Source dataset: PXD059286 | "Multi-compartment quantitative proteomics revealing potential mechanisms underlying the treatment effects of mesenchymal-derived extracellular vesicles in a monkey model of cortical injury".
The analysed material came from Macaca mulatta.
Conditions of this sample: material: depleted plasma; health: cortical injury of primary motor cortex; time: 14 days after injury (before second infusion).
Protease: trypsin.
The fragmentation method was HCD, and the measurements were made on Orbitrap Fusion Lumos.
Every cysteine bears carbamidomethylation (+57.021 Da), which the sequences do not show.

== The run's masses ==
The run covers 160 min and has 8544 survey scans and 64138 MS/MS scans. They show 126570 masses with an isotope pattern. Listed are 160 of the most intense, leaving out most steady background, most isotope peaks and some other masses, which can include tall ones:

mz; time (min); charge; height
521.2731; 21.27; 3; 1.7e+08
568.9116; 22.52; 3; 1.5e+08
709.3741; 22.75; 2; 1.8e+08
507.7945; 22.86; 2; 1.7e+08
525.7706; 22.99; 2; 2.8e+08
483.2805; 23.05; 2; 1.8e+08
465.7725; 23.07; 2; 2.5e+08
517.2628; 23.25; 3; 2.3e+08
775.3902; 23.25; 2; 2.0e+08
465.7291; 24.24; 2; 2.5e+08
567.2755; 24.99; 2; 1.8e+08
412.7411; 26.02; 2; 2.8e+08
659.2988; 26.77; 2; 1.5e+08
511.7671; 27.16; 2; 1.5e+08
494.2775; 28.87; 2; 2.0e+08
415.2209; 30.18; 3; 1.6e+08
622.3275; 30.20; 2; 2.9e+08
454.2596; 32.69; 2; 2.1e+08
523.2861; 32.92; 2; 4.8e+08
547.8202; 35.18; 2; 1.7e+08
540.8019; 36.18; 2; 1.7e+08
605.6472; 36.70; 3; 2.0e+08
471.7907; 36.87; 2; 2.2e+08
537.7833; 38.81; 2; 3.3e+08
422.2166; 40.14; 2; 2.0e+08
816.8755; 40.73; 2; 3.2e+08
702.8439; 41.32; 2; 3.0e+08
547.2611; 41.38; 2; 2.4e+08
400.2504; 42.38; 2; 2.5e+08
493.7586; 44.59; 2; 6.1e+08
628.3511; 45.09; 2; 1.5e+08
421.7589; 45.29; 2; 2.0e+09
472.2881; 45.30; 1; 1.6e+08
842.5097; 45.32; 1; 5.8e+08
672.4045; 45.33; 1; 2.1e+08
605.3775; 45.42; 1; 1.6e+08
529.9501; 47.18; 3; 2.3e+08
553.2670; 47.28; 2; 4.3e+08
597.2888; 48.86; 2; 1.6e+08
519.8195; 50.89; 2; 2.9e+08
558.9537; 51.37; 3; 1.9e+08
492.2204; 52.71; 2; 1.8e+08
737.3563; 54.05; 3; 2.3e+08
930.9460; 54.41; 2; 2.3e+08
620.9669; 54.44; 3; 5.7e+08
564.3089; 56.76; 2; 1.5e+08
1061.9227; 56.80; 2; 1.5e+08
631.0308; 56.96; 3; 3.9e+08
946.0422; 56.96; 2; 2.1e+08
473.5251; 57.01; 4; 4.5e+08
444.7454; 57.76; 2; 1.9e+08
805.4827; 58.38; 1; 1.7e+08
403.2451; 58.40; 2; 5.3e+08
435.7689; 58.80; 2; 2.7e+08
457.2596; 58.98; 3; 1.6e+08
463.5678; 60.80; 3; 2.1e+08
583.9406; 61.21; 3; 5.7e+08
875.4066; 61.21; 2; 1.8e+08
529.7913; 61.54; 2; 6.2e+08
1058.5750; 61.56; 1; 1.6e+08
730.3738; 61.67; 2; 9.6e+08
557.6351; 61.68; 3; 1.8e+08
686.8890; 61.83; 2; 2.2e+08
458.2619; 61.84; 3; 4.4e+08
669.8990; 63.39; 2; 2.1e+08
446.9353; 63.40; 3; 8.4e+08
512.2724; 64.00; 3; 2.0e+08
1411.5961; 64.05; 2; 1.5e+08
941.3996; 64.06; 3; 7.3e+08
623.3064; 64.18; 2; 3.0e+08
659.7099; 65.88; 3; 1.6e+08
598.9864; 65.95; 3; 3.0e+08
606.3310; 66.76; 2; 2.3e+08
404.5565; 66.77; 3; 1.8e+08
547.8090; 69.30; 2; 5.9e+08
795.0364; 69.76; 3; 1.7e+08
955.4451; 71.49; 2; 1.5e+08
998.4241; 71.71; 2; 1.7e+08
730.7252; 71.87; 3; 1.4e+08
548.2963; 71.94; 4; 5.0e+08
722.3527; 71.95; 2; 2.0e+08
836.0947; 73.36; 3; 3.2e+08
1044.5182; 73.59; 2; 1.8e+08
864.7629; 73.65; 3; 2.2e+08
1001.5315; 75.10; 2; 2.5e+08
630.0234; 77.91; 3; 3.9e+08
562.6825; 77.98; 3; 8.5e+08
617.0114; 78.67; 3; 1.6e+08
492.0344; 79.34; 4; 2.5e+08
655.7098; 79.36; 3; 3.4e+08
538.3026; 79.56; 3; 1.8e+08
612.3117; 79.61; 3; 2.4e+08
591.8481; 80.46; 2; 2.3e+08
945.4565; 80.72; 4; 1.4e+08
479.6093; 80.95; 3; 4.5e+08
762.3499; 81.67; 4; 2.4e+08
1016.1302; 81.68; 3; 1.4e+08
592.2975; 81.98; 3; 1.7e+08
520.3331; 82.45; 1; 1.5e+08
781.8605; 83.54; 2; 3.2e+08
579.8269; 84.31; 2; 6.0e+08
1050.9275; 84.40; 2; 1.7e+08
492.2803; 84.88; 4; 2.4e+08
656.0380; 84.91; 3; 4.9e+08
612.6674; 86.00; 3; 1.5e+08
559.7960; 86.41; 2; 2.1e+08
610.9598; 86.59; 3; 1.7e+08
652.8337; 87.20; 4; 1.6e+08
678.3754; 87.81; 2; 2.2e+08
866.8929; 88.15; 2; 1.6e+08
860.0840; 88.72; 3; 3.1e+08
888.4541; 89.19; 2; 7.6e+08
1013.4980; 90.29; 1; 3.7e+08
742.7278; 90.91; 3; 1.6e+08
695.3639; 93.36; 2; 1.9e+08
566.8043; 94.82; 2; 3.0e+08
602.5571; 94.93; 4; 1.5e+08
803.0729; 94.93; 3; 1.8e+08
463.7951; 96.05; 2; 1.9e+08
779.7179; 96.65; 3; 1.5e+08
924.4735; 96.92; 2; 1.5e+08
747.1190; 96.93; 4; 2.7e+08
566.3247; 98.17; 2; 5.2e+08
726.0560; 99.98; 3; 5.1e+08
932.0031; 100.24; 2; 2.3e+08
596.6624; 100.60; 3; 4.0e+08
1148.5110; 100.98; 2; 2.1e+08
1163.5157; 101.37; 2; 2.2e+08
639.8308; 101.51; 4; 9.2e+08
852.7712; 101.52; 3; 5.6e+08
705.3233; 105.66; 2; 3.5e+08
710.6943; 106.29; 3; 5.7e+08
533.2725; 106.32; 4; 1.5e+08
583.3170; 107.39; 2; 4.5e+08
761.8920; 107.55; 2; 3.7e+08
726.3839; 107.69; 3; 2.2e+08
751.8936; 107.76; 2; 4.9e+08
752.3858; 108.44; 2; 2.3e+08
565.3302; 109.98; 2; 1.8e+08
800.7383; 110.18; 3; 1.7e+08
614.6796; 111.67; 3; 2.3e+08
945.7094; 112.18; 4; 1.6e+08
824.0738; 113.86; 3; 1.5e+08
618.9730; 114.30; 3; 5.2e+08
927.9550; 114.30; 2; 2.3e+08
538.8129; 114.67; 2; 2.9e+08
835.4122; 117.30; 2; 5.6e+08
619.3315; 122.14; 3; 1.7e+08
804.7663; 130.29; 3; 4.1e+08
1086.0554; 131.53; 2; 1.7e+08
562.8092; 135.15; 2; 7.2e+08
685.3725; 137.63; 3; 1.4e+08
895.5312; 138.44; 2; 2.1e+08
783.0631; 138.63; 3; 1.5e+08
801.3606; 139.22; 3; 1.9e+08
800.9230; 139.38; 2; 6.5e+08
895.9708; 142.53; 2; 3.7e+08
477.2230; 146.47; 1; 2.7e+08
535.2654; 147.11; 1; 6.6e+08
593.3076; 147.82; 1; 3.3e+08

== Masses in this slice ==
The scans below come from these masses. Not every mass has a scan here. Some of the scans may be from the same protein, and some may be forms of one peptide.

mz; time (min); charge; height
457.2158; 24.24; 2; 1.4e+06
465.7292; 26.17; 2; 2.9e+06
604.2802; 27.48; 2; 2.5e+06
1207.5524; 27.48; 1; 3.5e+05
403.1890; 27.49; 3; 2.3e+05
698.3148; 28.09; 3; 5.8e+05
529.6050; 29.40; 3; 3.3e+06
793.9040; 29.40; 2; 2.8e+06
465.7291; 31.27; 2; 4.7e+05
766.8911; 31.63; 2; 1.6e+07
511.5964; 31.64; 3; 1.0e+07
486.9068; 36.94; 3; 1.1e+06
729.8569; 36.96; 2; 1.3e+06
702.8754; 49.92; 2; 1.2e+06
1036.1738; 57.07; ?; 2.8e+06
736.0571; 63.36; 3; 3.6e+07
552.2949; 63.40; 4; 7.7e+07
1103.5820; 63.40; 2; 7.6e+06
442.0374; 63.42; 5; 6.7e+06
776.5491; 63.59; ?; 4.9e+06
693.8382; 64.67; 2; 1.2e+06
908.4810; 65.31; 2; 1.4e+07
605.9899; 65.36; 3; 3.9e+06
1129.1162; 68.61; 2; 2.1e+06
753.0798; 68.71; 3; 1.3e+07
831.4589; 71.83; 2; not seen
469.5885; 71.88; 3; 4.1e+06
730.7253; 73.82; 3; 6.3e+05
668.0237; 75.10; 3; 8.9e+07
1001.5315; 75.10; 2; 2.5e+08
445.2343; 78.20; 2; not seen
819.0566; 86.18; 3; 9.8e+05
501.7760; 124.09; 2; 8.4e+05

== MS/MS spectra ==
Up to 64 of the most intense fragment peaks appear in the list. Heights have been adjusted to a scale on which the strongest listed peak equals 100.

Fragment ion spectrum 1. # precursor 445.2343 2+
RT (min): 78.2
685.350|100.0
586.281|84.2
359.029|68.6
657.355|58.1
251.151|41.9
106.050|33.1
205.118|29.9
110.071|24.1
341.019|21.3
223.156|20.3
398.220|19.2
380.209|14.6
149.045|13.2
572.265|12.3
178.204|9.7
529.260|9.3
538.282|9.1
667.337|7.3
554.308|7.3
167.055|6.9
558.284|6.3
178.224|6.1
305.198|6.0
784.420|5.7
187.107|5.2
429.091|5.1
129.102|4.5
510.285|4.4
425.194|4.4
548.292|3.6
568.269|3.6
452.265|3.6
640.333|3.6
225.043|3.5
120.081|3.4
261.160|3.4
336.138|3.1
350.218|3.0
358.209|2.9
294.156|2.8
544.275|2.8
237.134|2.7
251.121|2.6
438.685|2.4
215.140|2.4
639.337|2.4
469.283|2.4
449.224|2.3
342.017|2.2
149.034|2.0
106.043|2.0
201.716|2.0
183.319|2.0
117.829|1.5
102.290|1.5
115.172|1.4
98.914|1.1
Matches:
  HLFMGVVS [0.99]
Protein: Alpha-2-HS-glycoprotein (AHSG, F6WRS6)
What each peak is: y1+ at 106.050, y2+ at 205.118, b2+ at 251.151, b3+ at 398.220, b4+ at 529.260, b5+ at 586.281, b6+ at 685.350, b7+ at 784.420, y2-H2O+ at 187.107, b3-H2O+ at 380.209, b5-H2O+ at 568.269, b6-H2O+ at 667.337, a2+ at 223.156, a5+ at 558.284, a6+ at 657.355, int(LF) at 261.160, int(FMG) at 336.138, int(LFMG) at 449.224, immonium H at 110.071, immonium F at 120.081

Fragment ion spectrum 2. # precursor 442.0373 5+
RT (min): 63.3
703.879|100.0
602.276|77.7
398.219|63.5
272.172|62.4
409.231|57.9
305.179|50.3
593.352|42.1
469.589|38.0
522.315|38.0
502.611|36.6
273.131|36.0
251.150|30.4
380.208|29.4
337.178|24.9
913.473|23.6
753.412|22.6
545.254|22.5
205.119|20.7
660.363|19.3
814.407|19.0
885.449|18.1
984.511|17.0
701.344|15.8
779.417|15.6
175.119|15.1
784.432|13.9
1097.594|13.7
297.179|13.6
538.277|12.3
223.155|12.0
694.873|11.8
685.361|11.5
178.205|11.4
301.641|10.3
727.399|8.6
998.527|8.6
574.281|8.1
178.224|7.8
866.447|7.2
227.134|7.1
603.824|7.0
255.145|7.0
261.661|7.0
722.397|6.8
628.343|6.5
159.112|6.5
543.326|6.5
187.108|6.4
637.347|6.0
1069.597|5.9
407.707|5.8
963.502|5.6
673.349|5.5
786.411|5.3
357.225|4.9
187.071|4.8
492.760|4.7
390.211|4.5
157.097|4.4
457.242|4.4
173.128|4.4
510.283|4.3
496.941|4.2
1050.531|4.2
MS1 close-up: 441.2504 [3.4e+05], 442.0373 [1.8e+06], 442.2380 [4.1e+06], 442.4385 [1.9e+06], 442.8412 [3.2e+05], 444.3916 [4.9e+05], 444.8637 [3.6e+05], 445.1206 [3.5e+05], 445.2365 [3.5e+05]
Matches:
  HLFM[+15.9949]GVVSLRSPSGEALHPR [0.99]
Protein: Alpha-2-HS-glycoprotein (AHSG, F6WRS6)
What each peak is: y1+ at 175.119, y2+ at 272.172, y3+ at 409.231, y3++ at 205.119, y4+ at 522.315, y4++ at 261.661, y5+ at 593.352, y5++ at 297.179, y6+ at 722.397, y7+ at 779.417, y7++ at 390.211, y8+ at 866.447, y9+ at 963.502, y10+ at 1050.531, y11++ at 603.824, y12++ at 660.363, y13++ at 703.879, y13+++ at 469.589, y14++ at 753.412, y14+++ at 502.611, b2+ at 251.150, b3+ at 398.219, b4+ at 545.254, b4++ at 273.131, b5+ at 602.276, b5++ at 301.641, b6+ at 701.344, y2-NH3+ at 255.145, y13-H2O++ at 694.873, b3-H2O+ at 380.208, b5-CH4SO+ at 538.277, b6-CH4SO+ at 637.347, a2+ at 223.155, a5+ at 574.281, a6+ at 673.349, int(GV) at 157.097, int(VS-CO) at 159.112, int(GE) at 187.071, int(VS) at 187.108, int(SLR) at 357.225

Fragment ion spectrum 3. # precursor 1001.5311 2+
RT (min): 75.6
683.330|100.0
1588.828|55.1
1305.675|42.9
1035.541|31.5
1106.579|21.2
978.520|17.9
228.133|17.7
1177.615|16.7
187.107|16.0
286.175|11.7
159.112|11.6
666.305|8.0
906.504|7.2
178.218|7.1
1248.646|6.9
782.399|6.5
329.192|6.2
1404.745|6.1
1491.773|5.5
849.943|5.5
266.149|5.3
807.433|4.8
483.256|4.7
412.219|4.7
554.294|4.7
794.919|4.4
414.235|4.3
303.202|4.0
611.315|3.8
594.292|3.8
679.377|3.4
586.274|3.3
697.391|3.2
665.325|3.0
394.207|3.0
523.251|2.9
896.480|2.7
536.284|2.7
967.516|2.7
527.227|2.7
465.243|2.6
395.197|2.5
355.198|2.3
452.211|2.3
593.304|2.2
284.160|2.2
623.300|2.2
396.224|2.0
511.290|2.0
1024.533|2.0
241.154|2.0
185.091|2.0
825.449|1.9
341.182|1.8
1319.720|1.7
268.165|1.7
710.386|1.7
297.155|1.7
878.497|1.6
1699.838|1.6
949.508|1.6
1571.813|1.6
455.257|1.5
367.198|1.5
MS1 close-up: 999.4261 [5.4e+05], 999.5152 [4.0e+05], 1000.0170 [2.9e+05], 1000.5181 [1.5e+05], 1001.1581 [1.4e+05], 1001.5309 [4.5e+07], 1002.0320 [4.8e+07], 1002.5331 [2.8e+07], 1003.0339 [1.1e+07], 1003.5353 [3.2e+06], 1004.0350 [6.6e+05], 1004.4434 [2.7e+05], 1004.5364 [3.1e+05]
Matches:
  SVVQPSVGAAAGPVVPPCPGR [0.99]
Protein: Alpha-2-HS-glycoprotein (AHSG, F6WRS6)
What each peak is: y3+ at 329.192, y5+ at 586.274, y6+ at 683.330, y7+ at 782.399, y9+ at 978.520, y10+ at 1035.541, y11+ at 1106.579, y12+ at 1177.615, y13+ at 1248.646, y14+ at 1305.675, y15+ at 1404.745, y16+ at 1491.773, y17+ at 1588.828, y17++ at 794.919, b2+ at 187.107, b3+ at 286.175, b4+ at 414.235, b5+ at 511.290, b7+ at 697.391, b9+ at 825.449, b10+ at 896.480, b11+ at 967.516, b12+ at 1024.533, b15+ at 1319.720, y6-NH3+ at 666.305, y17-NH3+ at 1571.813, y18-NH3+ at 1699.838, y18-H2O++ at 849.943, b3-H2O+ at 268.165, b4-H2O+ at 396.224, b7-H2O+ at 679.377, b9-H2O+ at 807.433, b11-H2O+ at 949.508, a2+ at 159.112, int(PS) at 185.091, int(VQ) at 228.133, int(PSV-H2O) at 266.149, int(PSV) at 284.160, int(AAGP) at 297.155, int(PSVG) at 341.182, int(VQPS) at 412.219, int(PSVGAA) at 483.256

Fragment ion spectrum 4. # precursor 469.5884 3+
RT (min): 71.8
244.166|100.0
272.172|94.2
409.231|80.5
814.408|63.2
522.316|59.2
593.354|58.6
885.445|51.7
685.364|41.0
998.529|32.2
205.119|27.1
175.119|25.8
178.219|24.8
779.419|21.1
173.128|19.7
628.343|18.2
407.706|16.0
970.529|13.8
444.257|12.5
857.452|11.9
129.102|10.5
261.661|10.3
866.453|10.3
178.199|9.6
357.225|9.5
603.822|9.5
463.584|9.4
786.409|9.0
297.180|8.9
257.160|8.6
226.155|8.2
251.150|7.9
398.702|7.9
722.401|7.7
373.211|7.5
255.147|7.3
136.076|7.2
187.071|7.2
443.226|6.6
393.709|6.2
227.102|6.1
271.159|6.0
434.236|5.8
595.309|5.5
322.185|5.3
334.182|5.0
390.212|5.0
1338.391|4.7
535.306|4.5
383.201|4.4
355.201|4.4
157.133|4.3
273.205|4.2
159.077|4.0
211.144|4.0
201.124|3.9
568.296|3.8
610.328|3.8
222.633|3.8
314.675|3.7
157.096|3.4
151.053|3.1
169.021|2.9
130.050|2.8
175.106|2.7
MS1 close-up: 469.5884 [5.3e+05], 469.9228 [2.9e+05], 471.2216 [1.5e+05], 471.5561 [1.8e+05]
Relative to scan 2, the neutral mass is about 799.41 Da lighter. The peaks in common include that scan's y4++, y5+, y5++, y6+, y7+, y7++, y8+ and y11++.
Matches:
  SLRSPSGEALHPR [0.99]
Protein: Alpha-2-HS-glycoprotein (AHSG, F6WRS6)
What each peak is: y1+ at 175.119, y2+ at 272.172, y3+ at 409.231, y3++ at 205.119, y4+ at 522.316, y4++ at 261.661, y5+ at 593.354, y5++ at 297.180, y6+ at 722.401, y7+ at 779.419, y7++ at 390.212, y8+ at 866.453, y11++ at 603.822, b2+ at 201.124, b3+ at 357.225, b4+ at 444.257, b4++ at 222.633, b5++ at 271.159, b6+ at 628.343, b6++ at 314.675, b7+ at 685.364, b8+ at 814.408, b8++ at 407.706, b9+ at 885.445, b9++ at 443.226, b10+ at 998.529, b11++ at 568.296, y2-NH3+ at 255.147, y11-NH3++ at 595.309, b6-H2O+ at 610.328, b7-H2O++ at 334.182, b8-H2O++ at 398.702, a2+ at 173.128, a8+ at 786.409, a9+ at 857.452, a10+ at 970.529, precursor-H2O+++ at 463.584, int(GE-CO) at 159.077, int(GE) at 187.071, int(LH) at 251.150, int(ALH) at 322.185

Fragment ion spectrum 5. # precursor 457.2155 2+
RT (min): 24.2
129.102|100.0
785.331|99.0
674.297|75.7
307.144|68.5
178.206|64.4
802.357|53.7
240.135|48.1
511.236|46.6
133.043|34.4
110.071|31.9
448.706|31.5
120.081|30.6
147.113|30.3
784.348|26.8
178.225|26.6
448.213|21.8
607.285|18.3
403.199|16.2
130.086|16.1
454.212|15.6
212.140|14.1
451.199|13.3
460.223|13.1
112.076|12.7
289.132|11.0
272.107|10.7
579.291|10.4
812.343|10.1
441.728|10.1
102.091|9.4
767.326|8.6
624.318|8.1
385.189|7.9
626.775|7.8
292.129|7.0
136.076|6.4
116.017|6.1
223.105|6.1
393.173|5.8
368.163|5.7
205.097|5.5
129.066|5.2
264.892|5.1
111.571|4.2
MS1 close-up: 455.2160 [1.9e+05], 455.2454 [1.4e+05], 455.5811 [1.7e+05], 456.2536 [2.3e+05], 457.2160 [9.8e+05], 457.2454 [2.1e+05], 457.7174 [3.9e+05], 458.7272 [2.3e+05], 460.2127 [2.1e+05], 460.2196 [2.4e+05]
Matches:
  KQ[-17.0265]YGFCK [0.60]
  none of these [0.40]
Protein: Alpha-2-HS-glycoprotein (AHSG, F6WRS6), if the peptide is right
What each peak is: y1+ at 147.113, y2+ at 307.144, y3+ at 454.212, y4+ at 511.236, y5+ at 674.297, y6+ at 785.331, y6++ at 393.173, b2+ at 240.135, b3+ at 403.199, b4+ at 460.223, b5+ at 607.285, b6+ at 767.326, y1-H2O+ at 129.102, y1-NH3+ at 130.086, y2-H2O+ at 289.132, b2-NH3+ at 223.105, b3-H2O+ at 385.189, a2+ at 212.140, a5+ at 579.291, precursor-H2O++ at 448.213, precursor-NH3++ at 448.706, int(GF) at 205.097, int(YGF) at 368.163, immonium F at 120.081, immonium C(cam) at 133.043, immonium Y at 136.076

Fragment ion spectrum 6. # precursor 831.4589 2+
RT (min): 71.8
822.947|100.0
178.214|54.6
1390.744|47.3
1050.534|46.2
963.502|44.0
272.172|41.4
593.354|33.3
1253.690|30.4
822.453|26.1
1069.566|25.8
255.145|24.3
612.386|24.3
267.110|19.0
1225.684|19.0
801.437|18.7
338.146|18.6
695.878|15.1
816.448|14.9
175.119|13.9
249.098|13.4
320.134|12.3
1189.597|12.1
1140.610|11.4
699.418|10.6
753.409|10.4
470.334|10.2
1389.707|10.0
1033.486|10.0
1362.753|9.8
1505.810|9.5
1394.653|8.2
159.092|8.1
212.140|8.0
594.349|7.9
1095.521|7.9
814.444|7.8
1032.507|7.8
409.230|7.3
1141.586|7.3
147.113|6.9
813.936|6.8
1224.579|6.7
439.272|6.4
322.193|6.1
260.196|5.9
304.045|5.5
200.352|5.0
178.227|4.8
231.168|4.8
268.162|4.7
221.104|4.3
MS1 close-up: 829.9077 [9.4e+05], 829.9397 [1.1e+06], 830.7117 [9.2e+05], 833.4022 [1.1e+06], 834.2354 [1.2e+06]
Compared with scan 4, this peptide measures about 255.16 Da heavier. Shared peaks include scan 4's y1+, y2+, y3+ and y5+. Shifted by that mass: that scan's b3+ to 612.386 (b6+ here), b4+ to 699.418 (b7+ here), b8+ to 1069.566 (b11+ here), b9+ to 1140.610 (b12+ here), b10+ to 1253.690 (b13+ here).
Matches:
  GVVSLRSPSGEALHPR [0.99]
Protein: Alpha-2-HS-glycoprotein (AHSG, F6WRS6)
What each peak is: y1+ at 175.119, y2+ at 272.172, y3+ at 409.230, y5+ at 593.354, y9+ at 963.502, y10+ at 1050.534, y14+ at 1505.810, y14++ at 753.409, b6+ at 612.386, b7+ at 699.418, b11+ at 1069.566, b12+ at 1140.610, b13+ at 1253.690, b14+ at 1390.744, b14++ at 695.878, y2-NH3+ at 255.145, y10-H2O+ at 1032.507, y11-NH3+ at 1189.597, y13-NH3+ at 1389.707, a13+ at 1225.684, a14+ at 1362.753, precursor-H2O++ at 822.453, precursor-NH3++ at 822.947

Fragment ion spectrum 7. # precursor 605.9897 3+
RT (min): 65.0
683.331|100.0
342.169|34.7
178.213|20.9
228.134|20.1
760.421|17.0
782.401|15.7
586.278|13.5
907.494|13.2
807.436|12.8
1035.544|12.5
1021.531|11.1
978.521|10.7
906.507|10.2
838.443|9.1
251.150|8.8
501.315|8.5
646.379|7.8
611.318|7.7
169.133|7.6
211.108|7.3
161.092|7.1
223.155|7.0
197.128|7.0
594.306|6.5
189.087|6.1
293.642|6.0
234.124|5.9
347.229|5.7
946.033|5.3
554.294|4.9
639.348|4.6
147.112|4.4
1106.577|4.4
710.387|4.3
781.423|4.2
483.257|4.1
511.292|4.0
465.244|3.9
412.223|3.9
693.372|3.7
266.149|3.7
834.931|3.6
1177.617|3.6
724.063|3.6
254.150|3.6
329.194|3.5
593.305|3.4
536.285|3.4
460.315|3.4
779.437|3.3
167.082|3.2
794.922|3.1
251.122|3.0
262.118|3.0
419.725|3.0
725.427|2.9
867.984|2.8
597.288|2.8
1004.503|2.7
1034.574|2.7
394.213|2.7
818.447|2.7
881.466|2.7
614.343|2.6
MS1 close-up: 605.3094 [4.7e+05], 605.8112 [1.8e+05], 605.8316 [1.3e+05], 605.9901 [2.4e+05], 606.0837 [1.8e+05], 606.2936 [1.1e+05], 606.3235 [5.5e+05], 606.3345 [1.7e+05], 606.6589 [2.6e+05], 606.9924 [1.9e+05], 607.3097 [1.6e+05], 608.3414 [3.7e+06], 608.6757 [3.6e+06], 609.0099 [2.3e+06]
Relative to scan 3, this peptide measures about 186.10 Da lighter. Shared peaks include that scan's y5+, y6+, y7+, y9+, y10+, y11+, y12+ and y17++. Shifted by that mass: scan 3's b4+ to 228.134 (b2+ here), b7+ to 511.292 (b5+ here), b9+ to 639.348 (b7+ here), b10+ to 710.387 (b8+ here), b11+ to 781.423 (b9+ here).
Matches:
  VQPSVGAAAGPVVPPCPGR [0.99]
Protein: Alpha-2-HS-glycoprotein (AHSG, F6WRS6)
What each peak is: y3+ at 329.194, y5+ at 586.278, y5++ at 293.642, y6+ at 683.331, y6++ at 342.169, y7+ at 782.401, y8+ at 881.466, y9+ at 978.521, y10+ at 1035.544, y11+ at 1106.577, y12+ at 1177.617, y17++ at 794.922, b2+ at 228.134, b4+ at 412.223, b5+ at 511.292, b7+ at 639.348, b8+ at 710.387, b9+ at 781.423, b10+ at 838.443, b12+ at 1034.574, b2-NH3+ at 211.108, b4-H2O+ at 394.213, int(PV-CO) at 169.133, int(PV) at 197.128, int(GPV) at 254.150, int(PSVGAA) at 483.257

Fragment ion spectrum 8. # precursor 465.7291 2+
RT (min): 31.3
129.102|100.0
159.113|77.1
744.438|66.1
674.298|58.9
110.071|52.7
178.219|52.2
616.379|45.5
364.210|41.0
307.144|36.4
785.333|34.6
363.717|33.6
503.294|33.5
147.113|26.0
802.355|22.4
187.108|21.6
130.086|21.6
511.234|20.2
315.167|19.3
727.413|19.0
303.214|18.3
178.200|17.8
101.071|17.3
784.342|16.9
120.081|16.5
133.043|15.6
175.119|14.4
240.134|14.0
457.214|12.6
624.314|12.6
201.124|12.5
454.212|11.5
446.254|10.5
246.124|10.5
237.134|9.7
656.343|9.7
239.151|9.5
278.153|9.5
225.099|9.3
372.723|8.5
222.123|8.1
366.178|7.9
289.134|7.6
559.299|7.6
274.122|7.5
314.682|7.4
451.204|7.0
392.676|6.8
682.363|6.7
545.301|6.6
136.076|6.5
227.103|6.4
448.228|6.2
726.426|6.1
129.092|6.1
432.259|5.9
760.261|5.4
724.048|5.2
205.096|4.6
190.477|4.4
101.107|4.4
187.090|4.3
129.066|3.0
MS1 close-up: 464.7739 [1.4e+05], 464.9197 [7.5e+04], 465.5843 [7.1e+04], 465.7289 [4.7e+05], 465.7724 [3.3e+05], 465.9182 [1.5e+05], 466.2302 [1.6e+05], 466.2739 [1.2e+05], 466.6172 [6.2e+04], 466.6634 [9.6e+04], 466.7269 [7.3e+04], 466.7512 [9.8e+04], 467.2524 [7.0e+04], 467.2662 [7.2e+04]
Matches:
  KQYGFCK [0.99]
Protein: Alpha-2-HS-glycoprotein (AHSG, F6WRS6)
What each peak is: y1+ at 147.113, y2+ at 307.144, y3+ at 454.212, y4+ at 511.234, y5+ at 674.298, y6+ at 802.355, b5+ at 624.314, b6+ at 784.342, b6++ at 392.676, y1-H2O+ at 129.102, y1-NH3+ at 130.086, y2-H2O+ at 289.134, y6-NH3+ at 785.333, b2-H2O+ at 239.151, b2-NH3+ at 240.134, a1+ at 101.107, precursor-NH3++ at 457.214, immonium Q at 101.071, immonium F at 120.081, immonium C(cam) at 133.043, immonium Y at 136.076
Probably co-isolated: SVQLAEKR (2+), giving y1+ at 175.119, b2+ at 187.108, y2+ at 303.214, b3+ at 315.167, y3+ at 432.259, y4+ at 503.294, y5+ at 616.379, y6+ at 744.438

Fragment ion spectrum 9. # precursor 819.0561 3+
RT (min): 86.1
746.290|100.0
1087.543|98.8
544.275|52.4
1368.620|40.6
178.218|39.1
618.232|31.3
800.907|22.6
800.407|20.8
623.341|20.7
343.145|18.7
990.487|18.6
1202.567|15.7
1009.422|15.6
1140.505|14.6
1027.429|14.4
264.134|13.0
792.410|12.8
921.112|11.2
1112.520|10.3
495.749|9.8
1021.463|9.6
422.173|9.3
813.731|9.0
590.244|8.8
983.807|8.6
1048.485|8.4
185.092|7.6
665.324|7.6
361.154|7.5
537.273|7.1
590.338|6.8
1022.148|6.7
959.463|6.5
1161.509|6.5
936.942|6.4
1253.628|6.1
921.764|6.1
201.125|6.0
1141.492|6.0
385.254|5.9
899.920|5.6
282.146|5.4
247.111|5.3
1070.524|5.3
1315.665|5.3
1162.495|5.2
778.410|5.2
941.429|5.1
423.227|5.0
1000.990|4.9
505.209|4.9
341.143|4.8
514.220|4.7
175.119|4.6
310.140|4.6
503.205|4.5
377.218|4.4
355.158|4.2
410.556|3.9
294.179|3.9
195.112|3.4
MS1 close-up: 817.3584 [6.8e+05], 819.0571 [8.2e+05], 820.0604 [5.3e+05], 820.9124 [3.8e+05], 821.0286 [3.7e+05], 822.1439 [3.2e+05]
Matches:
  RCADDQPPSILDPPDQVQFEK [0.99]
Protein: Hepatocyte growth factor-like protein (MST1, A0A5F7ZVA6)
What each peak is: y3+ at 423.227, y6+ at 778.410, y8+ at 990.487, y8++ at 495.749, y9+ at 1087.543, y9++ at 544.275, y10+ at 1202.567, y11+ at 1315.665, b4+ at 503.205, b5+ at 618.232, b6+ at 746.290, b7++ at 422.173, b9+ at 1027.429, b9++ at 514.220, b10+ at 1140.505, b12+ at 1368.620, y9-NH3+ at 1070.524, b9-H2O+ at 1009.422, b9-H2O++ at 505.209, a10+ at 1112.520, int(PS) at 185.092, int(PP) at 195.112, int(SI) at 201.125, int(PPS-H2O) at 264.134, int(PPS) at 282.146, int(DPP) at 310.140, int(PPSILD) at 623.341, int(PPDQVQ) at 665.324

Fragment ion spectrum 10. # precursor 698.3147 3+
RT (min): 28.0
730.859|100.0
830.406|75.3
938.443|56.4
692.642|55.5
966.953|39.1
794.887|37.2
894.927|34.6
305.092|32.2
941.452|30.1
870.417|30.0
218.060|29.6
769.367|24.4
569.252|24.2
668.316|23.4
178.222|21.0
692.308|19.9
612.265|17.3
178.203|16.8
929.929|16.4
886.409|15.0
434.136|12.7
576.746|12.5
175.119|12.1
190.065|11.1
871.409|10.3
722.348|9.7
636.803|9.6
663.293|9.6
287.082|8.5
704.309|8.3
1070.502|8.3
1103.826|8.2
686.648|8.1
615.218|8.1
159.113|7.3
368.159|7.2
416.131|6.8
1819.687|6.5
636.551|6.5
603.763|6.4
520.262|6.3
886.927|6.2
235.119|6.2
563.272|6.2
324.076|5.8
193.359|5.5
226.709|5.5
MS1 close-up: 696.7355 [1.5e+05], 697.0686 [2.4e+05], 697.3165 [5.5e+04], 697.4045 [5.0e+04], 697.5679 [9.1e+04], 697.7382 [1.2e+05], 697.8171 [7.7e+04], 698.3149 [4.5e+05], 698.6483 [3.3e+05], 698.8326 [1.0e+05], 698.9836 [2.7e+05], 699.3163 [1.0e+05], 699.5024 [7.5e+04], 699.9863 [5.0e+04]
Matches:
  CGSEAQPRHEATTVSCFR [0.99]
Protein: Hepatocyte growth factor-like protein (MST1, A0A5F7ZVA6)
What each peak is: y1+ at 175.119, y4+ at 569.252, y5+ at 668.316, y6+ at 769.367, y7+ at 870.417, y8+ at 941.452, y9+ at 1070.502, y12++ at 730.859, y13++ at 794.887, y14++ at 830.406, y15++ at 894.927, y16++ at 938.443, y17++ at 966.953, b2+ at 218.060, b3+ at 305.092, b4+ at 434.136, b10++ at 576.746, b11++ at 612.265, y12-NH3++ at 722.348, y15-NH3++ at 886.409, y16-NH3++ at 929.929, b3-H2O+ at 287.082, b6-H2O+ at 615.218, b13-H2O++ at 704.309, a2+ at 190.065, precursor-H2O+++ at 692.308, precursor-NH3+++ at 692.642, int(PRHE) at 520.262

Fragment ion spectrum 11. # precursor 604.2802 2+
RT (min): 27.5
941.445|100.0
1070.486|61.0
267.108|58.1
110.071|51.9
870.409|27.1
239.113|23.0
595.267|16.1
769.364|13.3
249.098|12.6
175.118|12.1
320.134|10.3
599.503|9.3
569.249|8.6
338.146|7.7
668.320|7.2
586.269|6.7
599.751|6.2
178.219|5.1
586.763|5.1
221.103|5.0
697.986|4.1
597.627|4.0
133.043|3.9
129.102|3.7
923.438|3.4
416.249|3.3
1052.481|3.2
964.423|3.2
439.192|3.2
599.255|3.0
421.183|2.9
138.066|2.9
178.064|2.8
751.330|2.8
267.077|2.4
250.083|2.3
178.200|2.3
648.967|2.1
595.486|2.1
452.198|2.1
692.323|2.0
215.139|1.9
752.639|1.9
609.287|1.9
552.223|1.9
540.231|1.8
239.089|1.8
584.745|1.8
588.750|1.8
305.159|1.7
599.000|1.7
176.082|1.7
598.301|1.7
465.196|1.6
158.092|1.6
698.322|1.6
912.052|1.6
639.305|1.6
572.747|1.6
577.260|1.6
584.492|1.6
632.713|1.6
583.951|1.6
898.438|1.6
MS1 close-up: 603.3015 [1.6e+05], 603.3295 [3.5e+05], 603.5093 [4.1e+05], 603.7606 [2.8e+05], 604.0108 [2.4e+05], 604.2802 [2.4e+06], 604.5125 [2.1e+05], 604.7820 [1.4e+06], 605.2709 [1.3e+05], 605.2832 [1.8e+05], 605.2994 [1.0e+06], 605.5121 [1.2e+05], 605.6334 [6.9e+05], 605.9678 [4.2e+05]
Against scan 10, the neutral mass is about 885.38 Da lighter. The peaks in common include that scan's y1+, y4+, y5+, y6+, y7+, y8+ and y9+.
Matches:
  HEATTVSCFR [0.99]
Protein: Hepatocyte growth factor-like protein (MST1, A0A5F7ZVA6)
What each peak is: y1+ at 175.118, y4+ at 569.249, y5+ at 668.320, y6+ at 769.364, y7+ at 870.409, y8+ at 941.445, y9+ at 1070.486, b2+ at 267.108, b3+ at 338.146, b4+ at 439.192, b5+ at 540.231, b6+ at 639.305, y1-NH3+ at 158.092, y2-NH3+ at 305.159, y3-NH3+ at 465.196, y4-NH3+ at 552.223, y8-H2O+ at 923.438, y9-H2O+ at 1052.481, b2-H2O+ at 249.098, b3-H2O+ at 320.134, b4-H2O+ at 421.183, a2+ at 239.113, precursor-H2O++ at 595.267, immonium H at 110.071, immonium C(cam) at 133.043

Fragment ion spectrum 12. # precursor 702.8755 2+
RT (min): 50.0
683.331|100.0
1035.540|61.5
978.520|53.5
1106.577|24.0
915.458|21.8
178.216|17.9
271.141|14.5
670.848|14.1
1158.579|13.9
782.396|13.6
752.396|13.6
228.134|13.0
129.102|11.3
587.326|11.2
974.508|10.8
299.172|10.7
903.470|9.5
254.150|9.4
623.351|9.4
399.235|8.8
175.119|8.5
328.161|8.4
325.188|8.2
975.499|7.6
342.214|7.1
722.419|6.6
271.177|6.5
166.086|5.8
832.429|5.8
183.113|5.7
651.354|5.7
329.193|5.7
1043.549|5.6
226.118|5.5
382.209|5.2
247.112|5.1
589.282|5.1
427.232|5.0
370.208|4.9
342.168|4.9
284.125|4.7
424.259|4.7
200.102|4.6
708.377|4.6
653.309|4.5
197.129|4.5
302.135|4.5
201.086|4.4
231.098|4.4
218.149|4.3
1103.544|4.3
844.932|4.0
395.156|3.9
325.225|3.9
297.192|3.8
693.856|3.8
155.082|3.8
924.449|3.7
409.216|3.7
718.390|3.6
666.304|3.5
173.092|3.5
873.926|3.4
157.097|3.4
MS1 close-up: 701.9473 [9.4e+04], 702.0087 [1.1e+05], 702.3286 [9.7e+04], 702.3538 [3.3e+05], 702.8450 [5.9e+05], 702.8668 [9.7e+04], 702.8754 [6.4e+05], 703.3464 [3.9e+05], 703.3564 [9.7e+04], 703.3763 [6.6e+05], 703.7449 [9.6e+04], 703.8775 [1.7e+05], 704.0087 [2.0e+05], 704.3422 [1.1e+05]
Against scan 7, the neutral mass is about 411.21 Da lighter. The peaks in common include scan 7's y3+, y6+, y7+, y9+, y10+ and y11+. Moved by the same mass: that scan's b7+ to 228.134 (b3+ here), b8+ to 299.172 (b4+ here), b9+ to 370.208 (b5+ here), b10+ to 427.232 (b6+ here), b12+ to 623.351 (b8+ here).
Matches:
  VGAAAGPVVPPCPGR [0.99]
Protein: Alpha-2-HS-glycoprotein (AHSG, F6WRS6)
What each peak is: y1+ at 175.119, y3+ at 329.193, y6+ at 683.331, y7+ at 782.396, y9+ at 978.520, y10+ at 1035.540, y11+ at 1106.577, b2+ at 157.097, b3+ at 228.134, b4+ at 299.172, b5+ at 370.208, b6+ at 427.232, b8+ at 623.351, b9+ at 722.419, y6-NH3+ at 666.304, b6-H2O+ at 409.216, a2+ at 129.102, a4+ at 271.177, a5+ at 342.214, a6+ at 399.235, int(GP) at 155.082, int(PV) at 197.129, int(GAA) at 200.102, int(AGP) at 226.118, int(GPV) at 254.150, int(GAAA) at 271.141, int(AGPV) at 325.188

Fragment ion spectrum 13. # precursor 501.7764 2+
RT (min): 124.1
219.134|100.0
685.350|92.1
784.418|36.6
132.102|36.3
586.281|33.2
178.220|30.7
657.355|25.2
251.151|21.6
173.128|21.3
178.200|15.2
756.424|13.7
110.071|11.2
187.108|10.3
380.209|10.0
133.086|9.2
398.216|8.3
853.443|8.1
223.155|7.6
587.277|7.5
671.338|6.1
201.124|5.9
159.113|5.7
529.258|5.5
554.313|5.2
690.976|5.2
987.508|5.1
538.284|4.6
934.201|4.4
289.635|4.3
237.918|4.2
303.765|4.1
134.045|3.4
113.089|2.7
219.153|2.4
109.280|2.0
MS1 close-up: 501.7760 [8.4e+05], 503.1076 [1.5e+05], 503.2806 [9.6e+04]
Compared with scan 1, the neutral mass is about 113.08 Da heavier. Recurring here: that scan's b2+, b3+, b4+, b5+, b6+ and b7+. Shifted by that mass: that scan's y1+ to 219.134 (y2+ here).
Matches:
  HLFMGVVSL [0.99]
Protein: Alpha-2-HS-glycoprotein (AHSG, F6WRS6)
What each peak is: y1+ at 132.102, y2+ at 219.134, b2+ at 251.151, b3+ at 398.216, b4+ at 529.258, b5+ at 586.281, b6+ at 685.350, b7+ at 784.418, y2-H2O+ at 201.124, b3-H2O+ at 380.209, b8-H2O+ at 853.443, a2+ at 223.155, a6+ at 657.355, a7+ at 756.424, int(VS-CO) at 159.113, int(VS) at 187.108, immonium H at 110.071

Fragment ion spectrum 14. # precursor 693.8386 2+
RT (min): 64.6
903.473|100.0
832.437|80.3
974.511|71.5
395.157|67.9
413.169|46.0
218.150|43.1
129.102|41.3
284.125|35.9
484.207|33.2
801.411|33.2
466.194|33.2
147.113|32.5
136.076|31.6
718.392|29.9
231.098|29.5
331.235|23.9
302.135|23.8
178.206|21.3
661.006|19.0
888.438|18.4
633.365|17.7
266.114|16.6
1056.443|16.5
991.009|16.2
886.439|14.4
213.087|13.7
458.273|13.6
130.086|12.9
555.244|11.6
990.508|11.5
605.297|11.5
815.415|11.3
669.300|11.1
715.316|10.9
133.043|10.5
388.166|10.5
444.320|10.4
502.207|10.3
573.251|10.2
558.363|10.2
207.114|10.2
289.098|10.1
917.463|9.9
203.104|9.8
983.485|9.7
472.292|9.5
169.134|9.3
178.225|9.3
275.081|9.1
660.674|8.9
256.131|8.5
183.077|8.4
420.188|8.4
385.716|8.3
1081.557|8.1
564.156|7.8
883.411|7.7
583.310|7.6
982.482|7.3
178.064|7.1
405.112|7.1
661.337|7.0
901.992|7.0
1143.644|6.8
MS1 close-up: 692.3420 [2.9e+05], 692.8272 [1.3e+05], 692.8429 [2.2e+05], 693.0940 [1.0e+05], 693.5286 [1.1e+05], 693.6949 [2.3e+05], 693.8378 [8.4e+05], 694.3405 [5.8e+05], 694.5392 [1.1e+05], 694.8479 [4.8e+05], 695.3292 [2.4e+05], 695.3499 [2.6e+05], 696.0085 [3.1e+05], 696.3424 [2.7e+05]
Matches:
  [-18.0106]-EATEAANCNLLAK [0.75]
  none of these [0.25]
Protein: Alpha-2-HS-glycoprotein (AHSG, F6WRS6), if the peptide is right
What each peak is: y1+ at 147.113, y2+ at 218.150, y3+ at 331.235, y4+ at 444.320, y5+ at 558.363, y6+ at 718.392, y7+ at 832.437, y8+ at 903.473, y9+ at 974.511, b2+ at 183.077, b3+ at 284.125, b4+ at 413.169, b5+ at 484.207, b6+ at 555.244, b10+ at 1056.443, y1-H2O+ at 129.102, y1-NH3+ at 130.086, y7-NH3+ at 815.415, y8-NH3+ at 886.439, b3-H2O+ at 266.114, b4-H2O+ at 395.157, b5-H2O+ at 466.194, a3+ at 256.131, int(TE-CO) at 203.104, int(TE-H2O) at 213.087, int(TE) at 231.098, int(NC) at 275.081, int(ATE) at 302.135, int(CNL) at 388.166, int(NCNL) at 502.207, immonium C(cam) at 133.043

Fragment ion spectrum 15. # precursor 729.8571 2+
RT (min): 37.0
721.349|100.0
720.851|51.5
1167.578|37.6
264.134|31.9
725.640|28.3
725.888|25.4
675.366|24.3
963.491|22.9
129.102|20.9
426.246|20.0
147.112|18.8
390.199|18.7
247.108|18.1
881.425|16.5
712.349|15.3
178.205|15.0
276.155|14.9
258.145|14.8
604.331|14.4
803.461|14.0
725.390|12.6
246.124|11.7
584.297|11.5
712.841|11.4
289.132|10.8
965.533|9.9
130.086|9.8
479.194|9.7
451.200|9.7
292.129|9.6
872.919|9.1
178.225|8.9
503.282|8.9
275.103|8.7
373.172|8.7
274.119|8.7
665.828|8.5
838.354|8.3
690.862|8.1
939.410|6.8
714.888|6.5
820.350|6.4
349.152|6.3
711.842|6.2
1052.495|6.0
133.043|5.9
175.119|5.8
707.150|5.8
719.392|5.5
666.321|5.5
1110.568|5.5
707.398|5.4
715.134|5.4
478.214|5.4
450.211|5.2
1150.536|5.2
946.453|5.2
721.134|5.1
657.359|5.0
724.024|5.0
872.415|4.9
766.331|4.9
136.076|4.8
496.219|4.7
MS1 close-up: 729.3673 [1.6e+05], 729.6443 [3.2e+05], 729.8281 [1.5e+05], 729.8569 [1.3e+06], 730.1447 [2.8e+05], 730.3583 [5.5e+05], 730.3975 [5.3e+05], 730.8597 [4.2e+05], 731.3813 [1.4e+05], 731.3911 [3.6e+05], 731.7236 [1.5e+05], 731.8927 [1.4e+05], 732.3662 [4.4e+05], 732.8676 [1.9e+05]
Matches:
  QYGFCKATLNEK [0.99]
Protein: Alpha-2-HS-glycoprotein (AHSG, F6WRS6)
What each peak is: y1+ at 147.112, y2+ at 276.155, y3+ at 390.199, y4+ at 503.282, y5+ at 604.331, y6+ at 675.366, y7+ at 803.461, y8+ at 963.491, y9+ at 1110.568, y10+ at 1167.578, y10++ at 584.297, y11++ at 665.828, b2+ at 292.129, b3+ at 349.152, b4+ at 496.219, y1-H2O+ at 129.102, y1-NH3+ at 130.086, y2-H2O+ at 258.145, y3-NH3+ at 373.172, y6-H2O+ at 657.359, y8-NH3+ at 946.453, b2-H2O+ at 274.119, b2-NH3+ at 275.103, b4-H2O+ at 478.214, b4-NH3+ at 479.194, b6-H2O+ at 766.331, b7-NH3+ at 838.354, b8-NH3+ at 939.410, b9-NH3+ at 1052.495, a2+ at 264.134, precursor-H2O++ at 720.851, precursor-NH3++ at 721.349, int(CK) at 289.132, immonium C(cam) at 133.043, immonium Y at 136.076

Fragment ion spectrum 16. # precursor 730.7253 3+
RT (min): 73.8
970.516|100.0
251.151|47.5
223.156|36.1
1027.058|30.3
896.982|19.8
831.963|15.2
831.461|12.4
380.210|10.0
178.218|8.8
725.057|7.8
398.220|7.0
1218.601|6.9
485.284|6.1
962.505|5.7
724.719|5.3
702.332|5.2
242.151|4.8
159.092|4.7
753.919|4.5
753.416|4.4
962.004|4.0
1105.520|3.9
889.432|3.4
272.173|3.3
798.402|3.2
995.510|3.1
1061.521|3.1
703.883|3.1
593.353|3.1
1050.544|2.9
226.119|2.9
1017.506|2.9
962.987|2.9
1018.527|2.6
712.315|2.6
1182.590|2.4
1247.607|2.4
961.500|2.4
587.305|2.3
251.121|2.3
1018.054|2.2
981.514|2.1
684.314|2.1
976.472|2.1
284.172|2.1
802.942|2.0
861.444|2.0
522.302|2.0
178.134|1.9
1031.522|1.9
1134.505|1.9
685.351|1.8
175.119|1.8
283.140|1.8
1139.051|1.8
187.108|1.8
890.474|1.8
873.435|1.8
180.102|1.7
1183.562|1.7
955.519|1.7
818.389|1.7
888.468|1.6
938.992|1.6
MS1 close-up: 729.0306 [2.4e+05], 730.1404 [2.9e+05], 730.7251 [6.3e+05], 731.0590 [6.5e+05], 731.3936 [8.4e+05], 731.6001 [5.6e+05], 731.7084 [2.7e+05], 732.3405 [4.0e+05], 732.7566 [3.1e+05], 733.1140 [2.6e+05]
Compared with scan 2, the neutral mass is about 16.00 Da lighter. Shared peaks include that scan's b2+, b3+, y1+, y2+, y5+, y10+, y13++ and y14++. Moved by the same mass: scan 2's b6+ to 685.351.
Matches:
  HLFMGVVSLRSPSGEALHPR [0.99]
Protein: Alpha-2-HS-glycoprotein (AHSG, F6WRS6)
What each peak is: y1+ at 175.119, y2+ at 272.173, y5+ at 593.353, y10+ at 1050.544, y13++ at 703.883, y14++ at 753.416, y16++ at 831.461, y17++ at 896.982, y18++ at 970.516, y19++ at 1027.058, b2+ at 251.151, b3+ at 398.220, b6+ at 685.351, y17-NH3++ at 888.468, y18-NH3++ at 962.004, y19-H2O++ at 1018.054, b3-H2O+ at 380.210, a2+ at 223.156, precursor-H2O+++ at 724.719, precursor-NH3+++ at 725.057, int(VS) at 187.108, y14++ isotope at 753.919, y16++ isotope at 831.963, y18-NH3++ isotope at 962.505

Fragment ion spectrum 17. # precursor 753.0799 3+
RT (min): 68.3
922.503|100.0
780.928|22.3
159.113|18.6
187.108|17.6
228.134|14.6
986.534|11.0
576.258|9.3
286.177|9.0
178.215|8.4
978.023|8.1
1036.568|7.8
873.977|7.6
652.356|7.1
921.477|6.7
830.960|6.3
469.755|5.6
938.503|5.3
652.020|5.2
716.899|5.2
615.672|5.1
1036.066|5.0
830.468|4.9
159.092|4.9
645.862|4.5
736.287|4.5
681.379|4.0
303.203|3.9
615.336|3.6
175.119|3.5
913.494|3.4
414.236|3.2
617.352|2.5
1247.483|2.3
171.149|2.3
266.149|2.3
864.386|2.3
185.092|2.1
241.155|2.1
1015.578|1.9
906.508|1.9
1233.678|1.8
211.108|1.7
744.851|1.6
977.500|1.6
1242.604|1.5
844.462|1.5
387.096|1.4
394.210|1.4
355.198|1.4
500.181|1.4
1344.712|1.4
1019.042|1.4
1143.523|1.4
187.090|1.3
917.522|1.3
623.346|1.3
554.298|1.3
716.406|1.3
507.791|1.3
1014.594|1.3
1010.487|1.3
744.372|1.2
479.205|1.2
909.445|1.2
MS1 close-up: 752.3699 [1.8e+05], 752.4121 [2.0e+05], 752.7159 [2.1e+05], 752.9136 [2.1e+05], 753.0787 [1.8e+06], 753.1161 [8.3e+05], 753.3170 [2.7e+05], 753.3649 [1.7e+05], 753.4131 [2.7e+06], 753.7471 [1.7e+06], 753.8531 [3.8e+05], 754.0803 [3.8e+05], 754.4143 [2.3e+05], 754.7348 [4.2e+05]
Relative to scan 3, this peptide measures about 255.17 Da heavier. The peaks in common include that scan's b2+, b3+ and b4+. Shifted by that mass, divided by the ion's charge: that scan's y6+ to 938.503 (y8+ here), y17++ to 922.503 (y19++ here).
Matches:
  SVVQPSVGAAAGPVVPPCPGRVR [0.99]
Protein: Alpha-2-HS-glycoprotein (AHSG, F6WRS6)
What each peak is: y1+ at 175.119, y8+ at 938.503, y8++ at 469.755, y11++ at 617.352, y12++ at 645.862, y13++ at 681.379, y14++ at 716.899, y16++ at 780.928, y17++ at 830.468, y18++ at 873.977, y19++ at 922.503, y20++ at 986.534, y21++ at 1036.066, b2+ at 187.108, b3+ at 286.177, b4+ at 414.236, y8-NH3+ at 921.477, y19-H2O++ at 913.494, y20-NH3++ at 978.023, a2+ at 159.113, int(PS) at 185.092, int(VQ) at 228.134, y21++ isotope at 1036.568

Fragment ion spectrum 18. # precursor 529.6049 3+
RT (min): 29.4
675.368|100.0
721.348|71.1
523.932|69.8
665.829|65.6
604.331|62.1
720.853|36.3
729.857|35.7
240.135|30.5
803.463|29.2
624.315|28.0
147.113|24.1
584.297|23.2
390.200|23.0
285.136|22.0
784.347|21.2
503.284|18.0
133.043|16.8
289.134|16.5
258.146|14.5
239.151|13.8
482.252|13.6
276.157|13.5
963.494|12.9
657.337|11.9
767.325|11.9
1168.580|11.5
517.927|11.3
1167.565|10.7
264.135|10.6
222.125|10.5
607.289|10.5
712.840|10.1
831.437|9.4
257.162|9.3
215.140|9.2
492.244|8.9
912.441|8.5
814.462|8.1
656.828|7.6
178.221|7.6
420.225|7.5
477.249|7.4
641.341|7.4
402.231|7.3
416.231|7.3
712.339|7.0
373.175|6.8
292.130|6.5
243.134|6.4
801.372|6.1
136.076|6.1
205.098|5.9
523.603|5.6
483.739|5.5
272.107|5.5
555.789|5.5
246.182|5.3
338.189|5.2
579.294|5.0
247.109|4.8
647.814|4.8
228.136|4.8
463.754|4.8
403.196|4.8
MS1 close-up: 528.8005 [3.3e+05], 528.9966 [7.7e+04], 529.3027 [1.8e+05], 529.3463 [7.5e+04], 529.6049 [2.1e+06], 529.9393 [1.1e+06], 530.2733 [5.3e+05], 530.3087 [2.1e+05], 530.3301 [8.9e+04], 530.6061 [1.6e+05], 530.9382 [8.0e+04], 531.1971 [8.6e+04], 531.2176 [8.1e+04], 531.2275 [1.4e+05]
Against scan 15, the neutral mass is about 128.09 Da heavier. The peaks in common include scan 15's y3+, y4+, y5+, y6+, y7+, y8+, y10++ and y11++. Moved by the same mass: that scan's b2+ to 420.225 (b3+ here), b3+ to 477.249 (b4+ here), b4+ to 624.315 (b5+ here).
Matches:
  KQYGFCKATLNEK [0.99]
Protein: Alpha-2-HS-glycoprotein (AHSG, F6WRS6)
What each peak is: y1+ at 147.113, y2+ at 276.157, y3+ at 390.200, y4+ at 503.284, y5+ at 604.331, y6+ at 675.368, y6++ at 338.189, y7+ at 803.463, y7++ at 402.231, y8+ at 963.494, y8++ at 482.252, y9++ at 555.789, y10++ at 584.297, y11++ at 665.829, y12++ at 729.857, b2+ at 257.162, b3+ at 420.225, b4+ at 477.249, b5+ at 624.315, b6+ at 784.347, b7+ at 912.441, b8++ at 492.244, b12++ at 720.853, y2-H2O+ at 258.146, y3-NH3+ at 373.175, y11-H2O++ at 656.828, y12-NH3++ at 721.348, b2-H2O+ at 239.151, b2-NH3+ at 240.135, b3-NH3+ at 403.196, b5-NH3+ at 607.289, b6-NH3+ at 767.325, b11-NH3++ at 647.814, b12-NH3++ at 712.339, precursor-H2O+++ at 523.603, precursor-NH3+++ at 523.932, int(GF) at 205.098, int(TL) at 215.140, int(LN) at 228.136, int(QY-CO) at 264.135, int(CK) at 289.134, int(QY) at 292.130, immonium C(cam) at 133.043, immonium Y at 136.076, b12-NH3++ isotope at 712.840

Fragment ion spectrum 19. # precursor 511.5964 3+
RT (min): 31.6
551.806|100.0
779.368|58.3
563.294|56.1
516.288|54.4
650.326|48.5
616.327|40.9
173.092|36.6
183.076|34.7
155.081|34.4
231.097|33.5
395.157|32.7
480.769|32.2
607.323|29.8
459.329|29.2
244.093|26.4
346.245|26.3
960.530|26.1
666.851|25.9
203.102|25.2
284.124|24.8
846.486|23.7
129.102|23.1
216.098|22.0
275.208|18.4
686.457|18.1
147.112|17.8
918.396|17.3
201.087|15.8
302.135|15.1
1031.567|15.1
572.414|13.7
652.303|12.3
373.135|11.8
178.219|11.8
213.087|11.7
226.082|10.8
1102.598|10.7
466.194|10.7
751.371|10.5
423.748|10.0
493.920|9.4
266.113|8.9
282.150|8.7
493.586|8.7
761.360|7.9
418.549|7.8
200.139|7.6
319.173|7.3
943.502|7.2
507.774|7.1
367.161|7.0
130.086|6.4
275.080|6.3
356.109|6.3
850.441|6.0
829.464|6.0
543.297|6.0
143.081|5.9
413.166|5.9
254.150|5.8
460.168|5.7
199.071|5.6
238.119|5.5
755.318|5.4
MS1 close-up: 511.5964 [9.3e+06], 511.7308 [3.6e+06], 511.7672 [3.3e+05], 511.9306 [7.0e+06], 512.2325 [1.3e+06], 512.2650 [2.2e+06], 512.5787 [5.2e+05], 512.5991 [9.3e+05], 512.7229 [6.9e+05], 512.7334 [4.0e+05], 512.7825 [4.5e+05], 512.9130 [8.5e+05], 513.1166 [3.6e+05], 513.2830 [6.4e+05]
Matches:
  EATEAANCNLLAKK [0.99]
Protein: Alpha-2-HS-glycoprotein (AHSG, F6WRS6)
What each peak is: y1+ at 147.112, y2+ at 275.208, y3+ at 346.245, y4+ at 459.329, y5+ at 572.414, y6+ at 686.457, y7+ at 846.486, y7++ at 423.748, y8+ at 960.530, y8++ at 480.769, y9+ at 1031.567, y9++ at 516.288, y10+ at 1102.598, y10++ at 551.806, y11++ at 616.327, y12++ at 666.851, b2+ at 201.087, b3+ at 302.135, y1-H2O+ at 129.102, y1-NH3+ at 130.086, y7-NH3+ at 829.464, y8-NH3+ at 943.502, y9-NH3++ at 507.774, y10-NH3++ at 543.297, y11-H2O++ at 607.323, b2-H2O+ at 183.076, b3-H2O+ at 284.124, b4-H2O+ at 413.166, a2+ at 173.092, int(AA) at 143.081, int(AK) at 200.139, int(TE-CO) at 203.102, int(TE-H2O) at 213.087, int(TE) at 231.097, int(NC) at 275.080

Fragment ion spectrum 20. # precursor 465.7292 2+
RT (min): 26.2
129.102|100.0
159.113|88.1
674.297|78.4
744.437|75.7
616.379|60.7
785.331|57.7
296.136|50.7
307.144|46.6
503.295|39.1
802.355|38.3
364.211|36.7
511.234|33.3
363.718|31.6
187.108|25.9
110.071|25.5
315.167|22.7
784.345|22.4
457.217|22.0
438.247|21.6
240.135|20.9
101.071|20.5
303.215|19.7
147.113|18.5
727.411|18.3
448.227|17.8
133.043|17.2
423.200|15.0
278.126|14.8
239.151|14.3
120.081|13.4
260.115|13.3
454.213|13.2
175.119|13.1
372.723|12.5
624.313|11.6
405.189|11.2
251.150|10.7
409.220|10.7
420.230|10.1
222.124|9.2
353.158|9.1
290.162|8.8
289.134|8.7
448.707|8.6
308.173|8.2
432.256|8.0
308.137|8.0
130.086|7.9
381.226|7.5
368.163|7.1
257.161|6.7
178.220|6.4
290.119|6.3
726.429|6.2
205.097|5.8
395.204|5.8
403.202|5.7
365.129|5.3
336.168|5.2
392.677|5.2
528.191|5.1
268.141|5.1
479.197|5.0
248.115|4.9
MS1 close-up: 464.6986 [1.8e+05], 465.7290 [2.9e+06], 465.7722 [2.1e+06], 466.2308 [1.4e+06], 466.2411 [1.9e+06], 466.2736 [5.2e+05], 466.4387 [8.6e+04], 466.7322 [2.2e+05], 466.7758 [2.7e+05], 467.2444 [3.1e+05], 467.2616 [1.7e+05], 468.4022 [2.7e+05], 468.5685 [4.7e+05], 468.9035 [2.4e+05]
Same precursor as scan 8, but 5 min earlier. Shared peaks include scan 8's b6+, b6++, y1+, y2+, y3+, y4+, y5+ and y6+.
Matches:
  KQYGFCK [0.99]
Protein: Alpha-2-HS-glycoprotein (AHSG, F6WRS6)
What each peak is: y1+ at 147.113, y2+ at 307.144, y3+ at 454.213, y4+ at 511.234, y5+ at 674.297, y6+ at 802.355, b2+ at 257.161, b5+ at 624.313, b6+ at 784.345, b6++ at 392.677, y1-H2O+ at 129.102, y1-NH3+ at 130.086, y2-H2O+ at 289.134, y2-NH3+ at 290.119, y6-NH3+ at 785.331, b2-H2O+ at 239.151, b2-NH3+ at 240.135, b3-NH3+ at 403.202, precursor-NH3++ at 457.217, int(GFC) at 365.129, int(YGF) at 368.163, int(YGFC) at 528.191, immonium Q at 101.071, immonium F at 120.081, immonium C(cam) at 133.043

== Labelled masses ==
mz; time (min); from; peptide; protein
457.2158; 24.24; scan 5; KQ[-17.0265]YGFCK (uncertain); AHSG, if the peptide is right
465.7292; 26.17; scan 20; KQYGFCK; AHSG
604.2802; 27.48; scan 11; HEATTVSCFR; MST1
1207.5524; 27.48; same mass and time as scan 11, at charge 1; HEATTVSCFR; MST1
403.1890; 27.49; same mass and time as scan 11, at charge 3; HEATTVSCFR; MST1
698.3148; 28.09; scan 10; CGSEAQPRHEATTVSCFR; MST1
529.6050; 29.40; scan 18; KQYGFCKATLNEK; AHSG
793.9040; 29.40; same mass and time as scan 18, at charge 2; KQYGFCKATLNEK; AHSG
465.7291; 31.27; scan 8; KQYGFCK; AHSG
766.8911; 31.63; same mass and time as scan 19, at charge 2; EATEAANCNLLAKK; AHSG
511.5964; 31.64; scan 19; EATEAANCNLLAKK; AHSG
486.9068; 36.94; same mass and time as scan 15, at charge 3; QYGFCKATLNEK; AHSG
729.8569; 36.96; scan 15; QYGFCKATLNEK; AHSG
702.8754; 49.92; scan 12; VGAAAGPVVPPCPGR; AHSG
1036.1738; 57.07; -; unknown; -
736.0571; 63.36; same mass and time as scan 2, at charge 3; HLFM[+15.9949]GVVSLRSPSGEALHPR; AHSG
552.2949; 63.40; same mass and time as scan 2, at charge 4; HLFM[+15.9949]GVVSLRSPSGEALHPR; AHSG
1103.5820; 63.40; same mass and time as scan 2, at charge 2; HLFM[+15.9949]GVVSLRSPSGEALHPR; AHSG
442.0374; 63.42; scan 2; HLFM[+15.9949]GVVSLRSPSGEALHPR; AHSG
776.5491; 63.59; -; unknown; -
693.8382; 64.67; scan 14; [-18.0106]-EATEAANCNLLAK (uncertain); AHSG, if the peptide is right
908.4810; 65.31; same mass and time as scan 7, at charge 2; VQPSVGAAAGPVVPPCPGR; AHSG
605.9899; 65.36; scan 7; VQPSVGAAAGPVVPPCPGR; AHSG
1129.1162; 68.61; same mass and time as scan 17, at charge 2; SVVQPSVGAAAGPVVPPCPGRVR; AHSG
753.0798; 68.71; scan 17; SVVQPSVGAAAGPVVPPCPGRVR; AHSG
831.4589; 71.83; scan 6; GVVSLRSPSGEALHPR; AHSG
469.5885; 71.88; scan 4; SLRSPSGEALHPR; AHSG
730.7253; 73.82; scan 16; HLFMGVVSLRSPSGEALHPR; AHSG
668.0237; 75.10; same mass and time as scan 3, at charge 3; SVVQPSVGAAAGPVVPPCPGR; AHSG
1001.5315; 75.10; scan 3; SVVQPSVGAAAGPVVPPCPGR; AHSG
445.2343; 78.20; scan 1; HLFMGVVS; AHSG
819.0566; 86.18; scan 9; RCADDQPPSILDPPDQVQFEK; MST1
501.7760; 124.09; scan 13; HLFMGVVSL; AHSG

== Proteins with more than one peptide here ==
- Scans 1, 2, 3, 4, 6, 7, 8, 12, 13, 15, 16, 17, 18, 19 and 20: 13 peptides of Alpha-2-HS-glycoprotein (AHSG, F6WRS6). These scans cover residues 201-226, 307-326 and 330-352 of its 356 residues. Scans 5 and 14 may belong here too.
- Scans 9, 10 and 11: 3 peptides of Hepatocyte growth factor-like protein (MST1, A0A5F7ZVA6). These scans cover residues 282-299 and 461-481 of its 725 residues.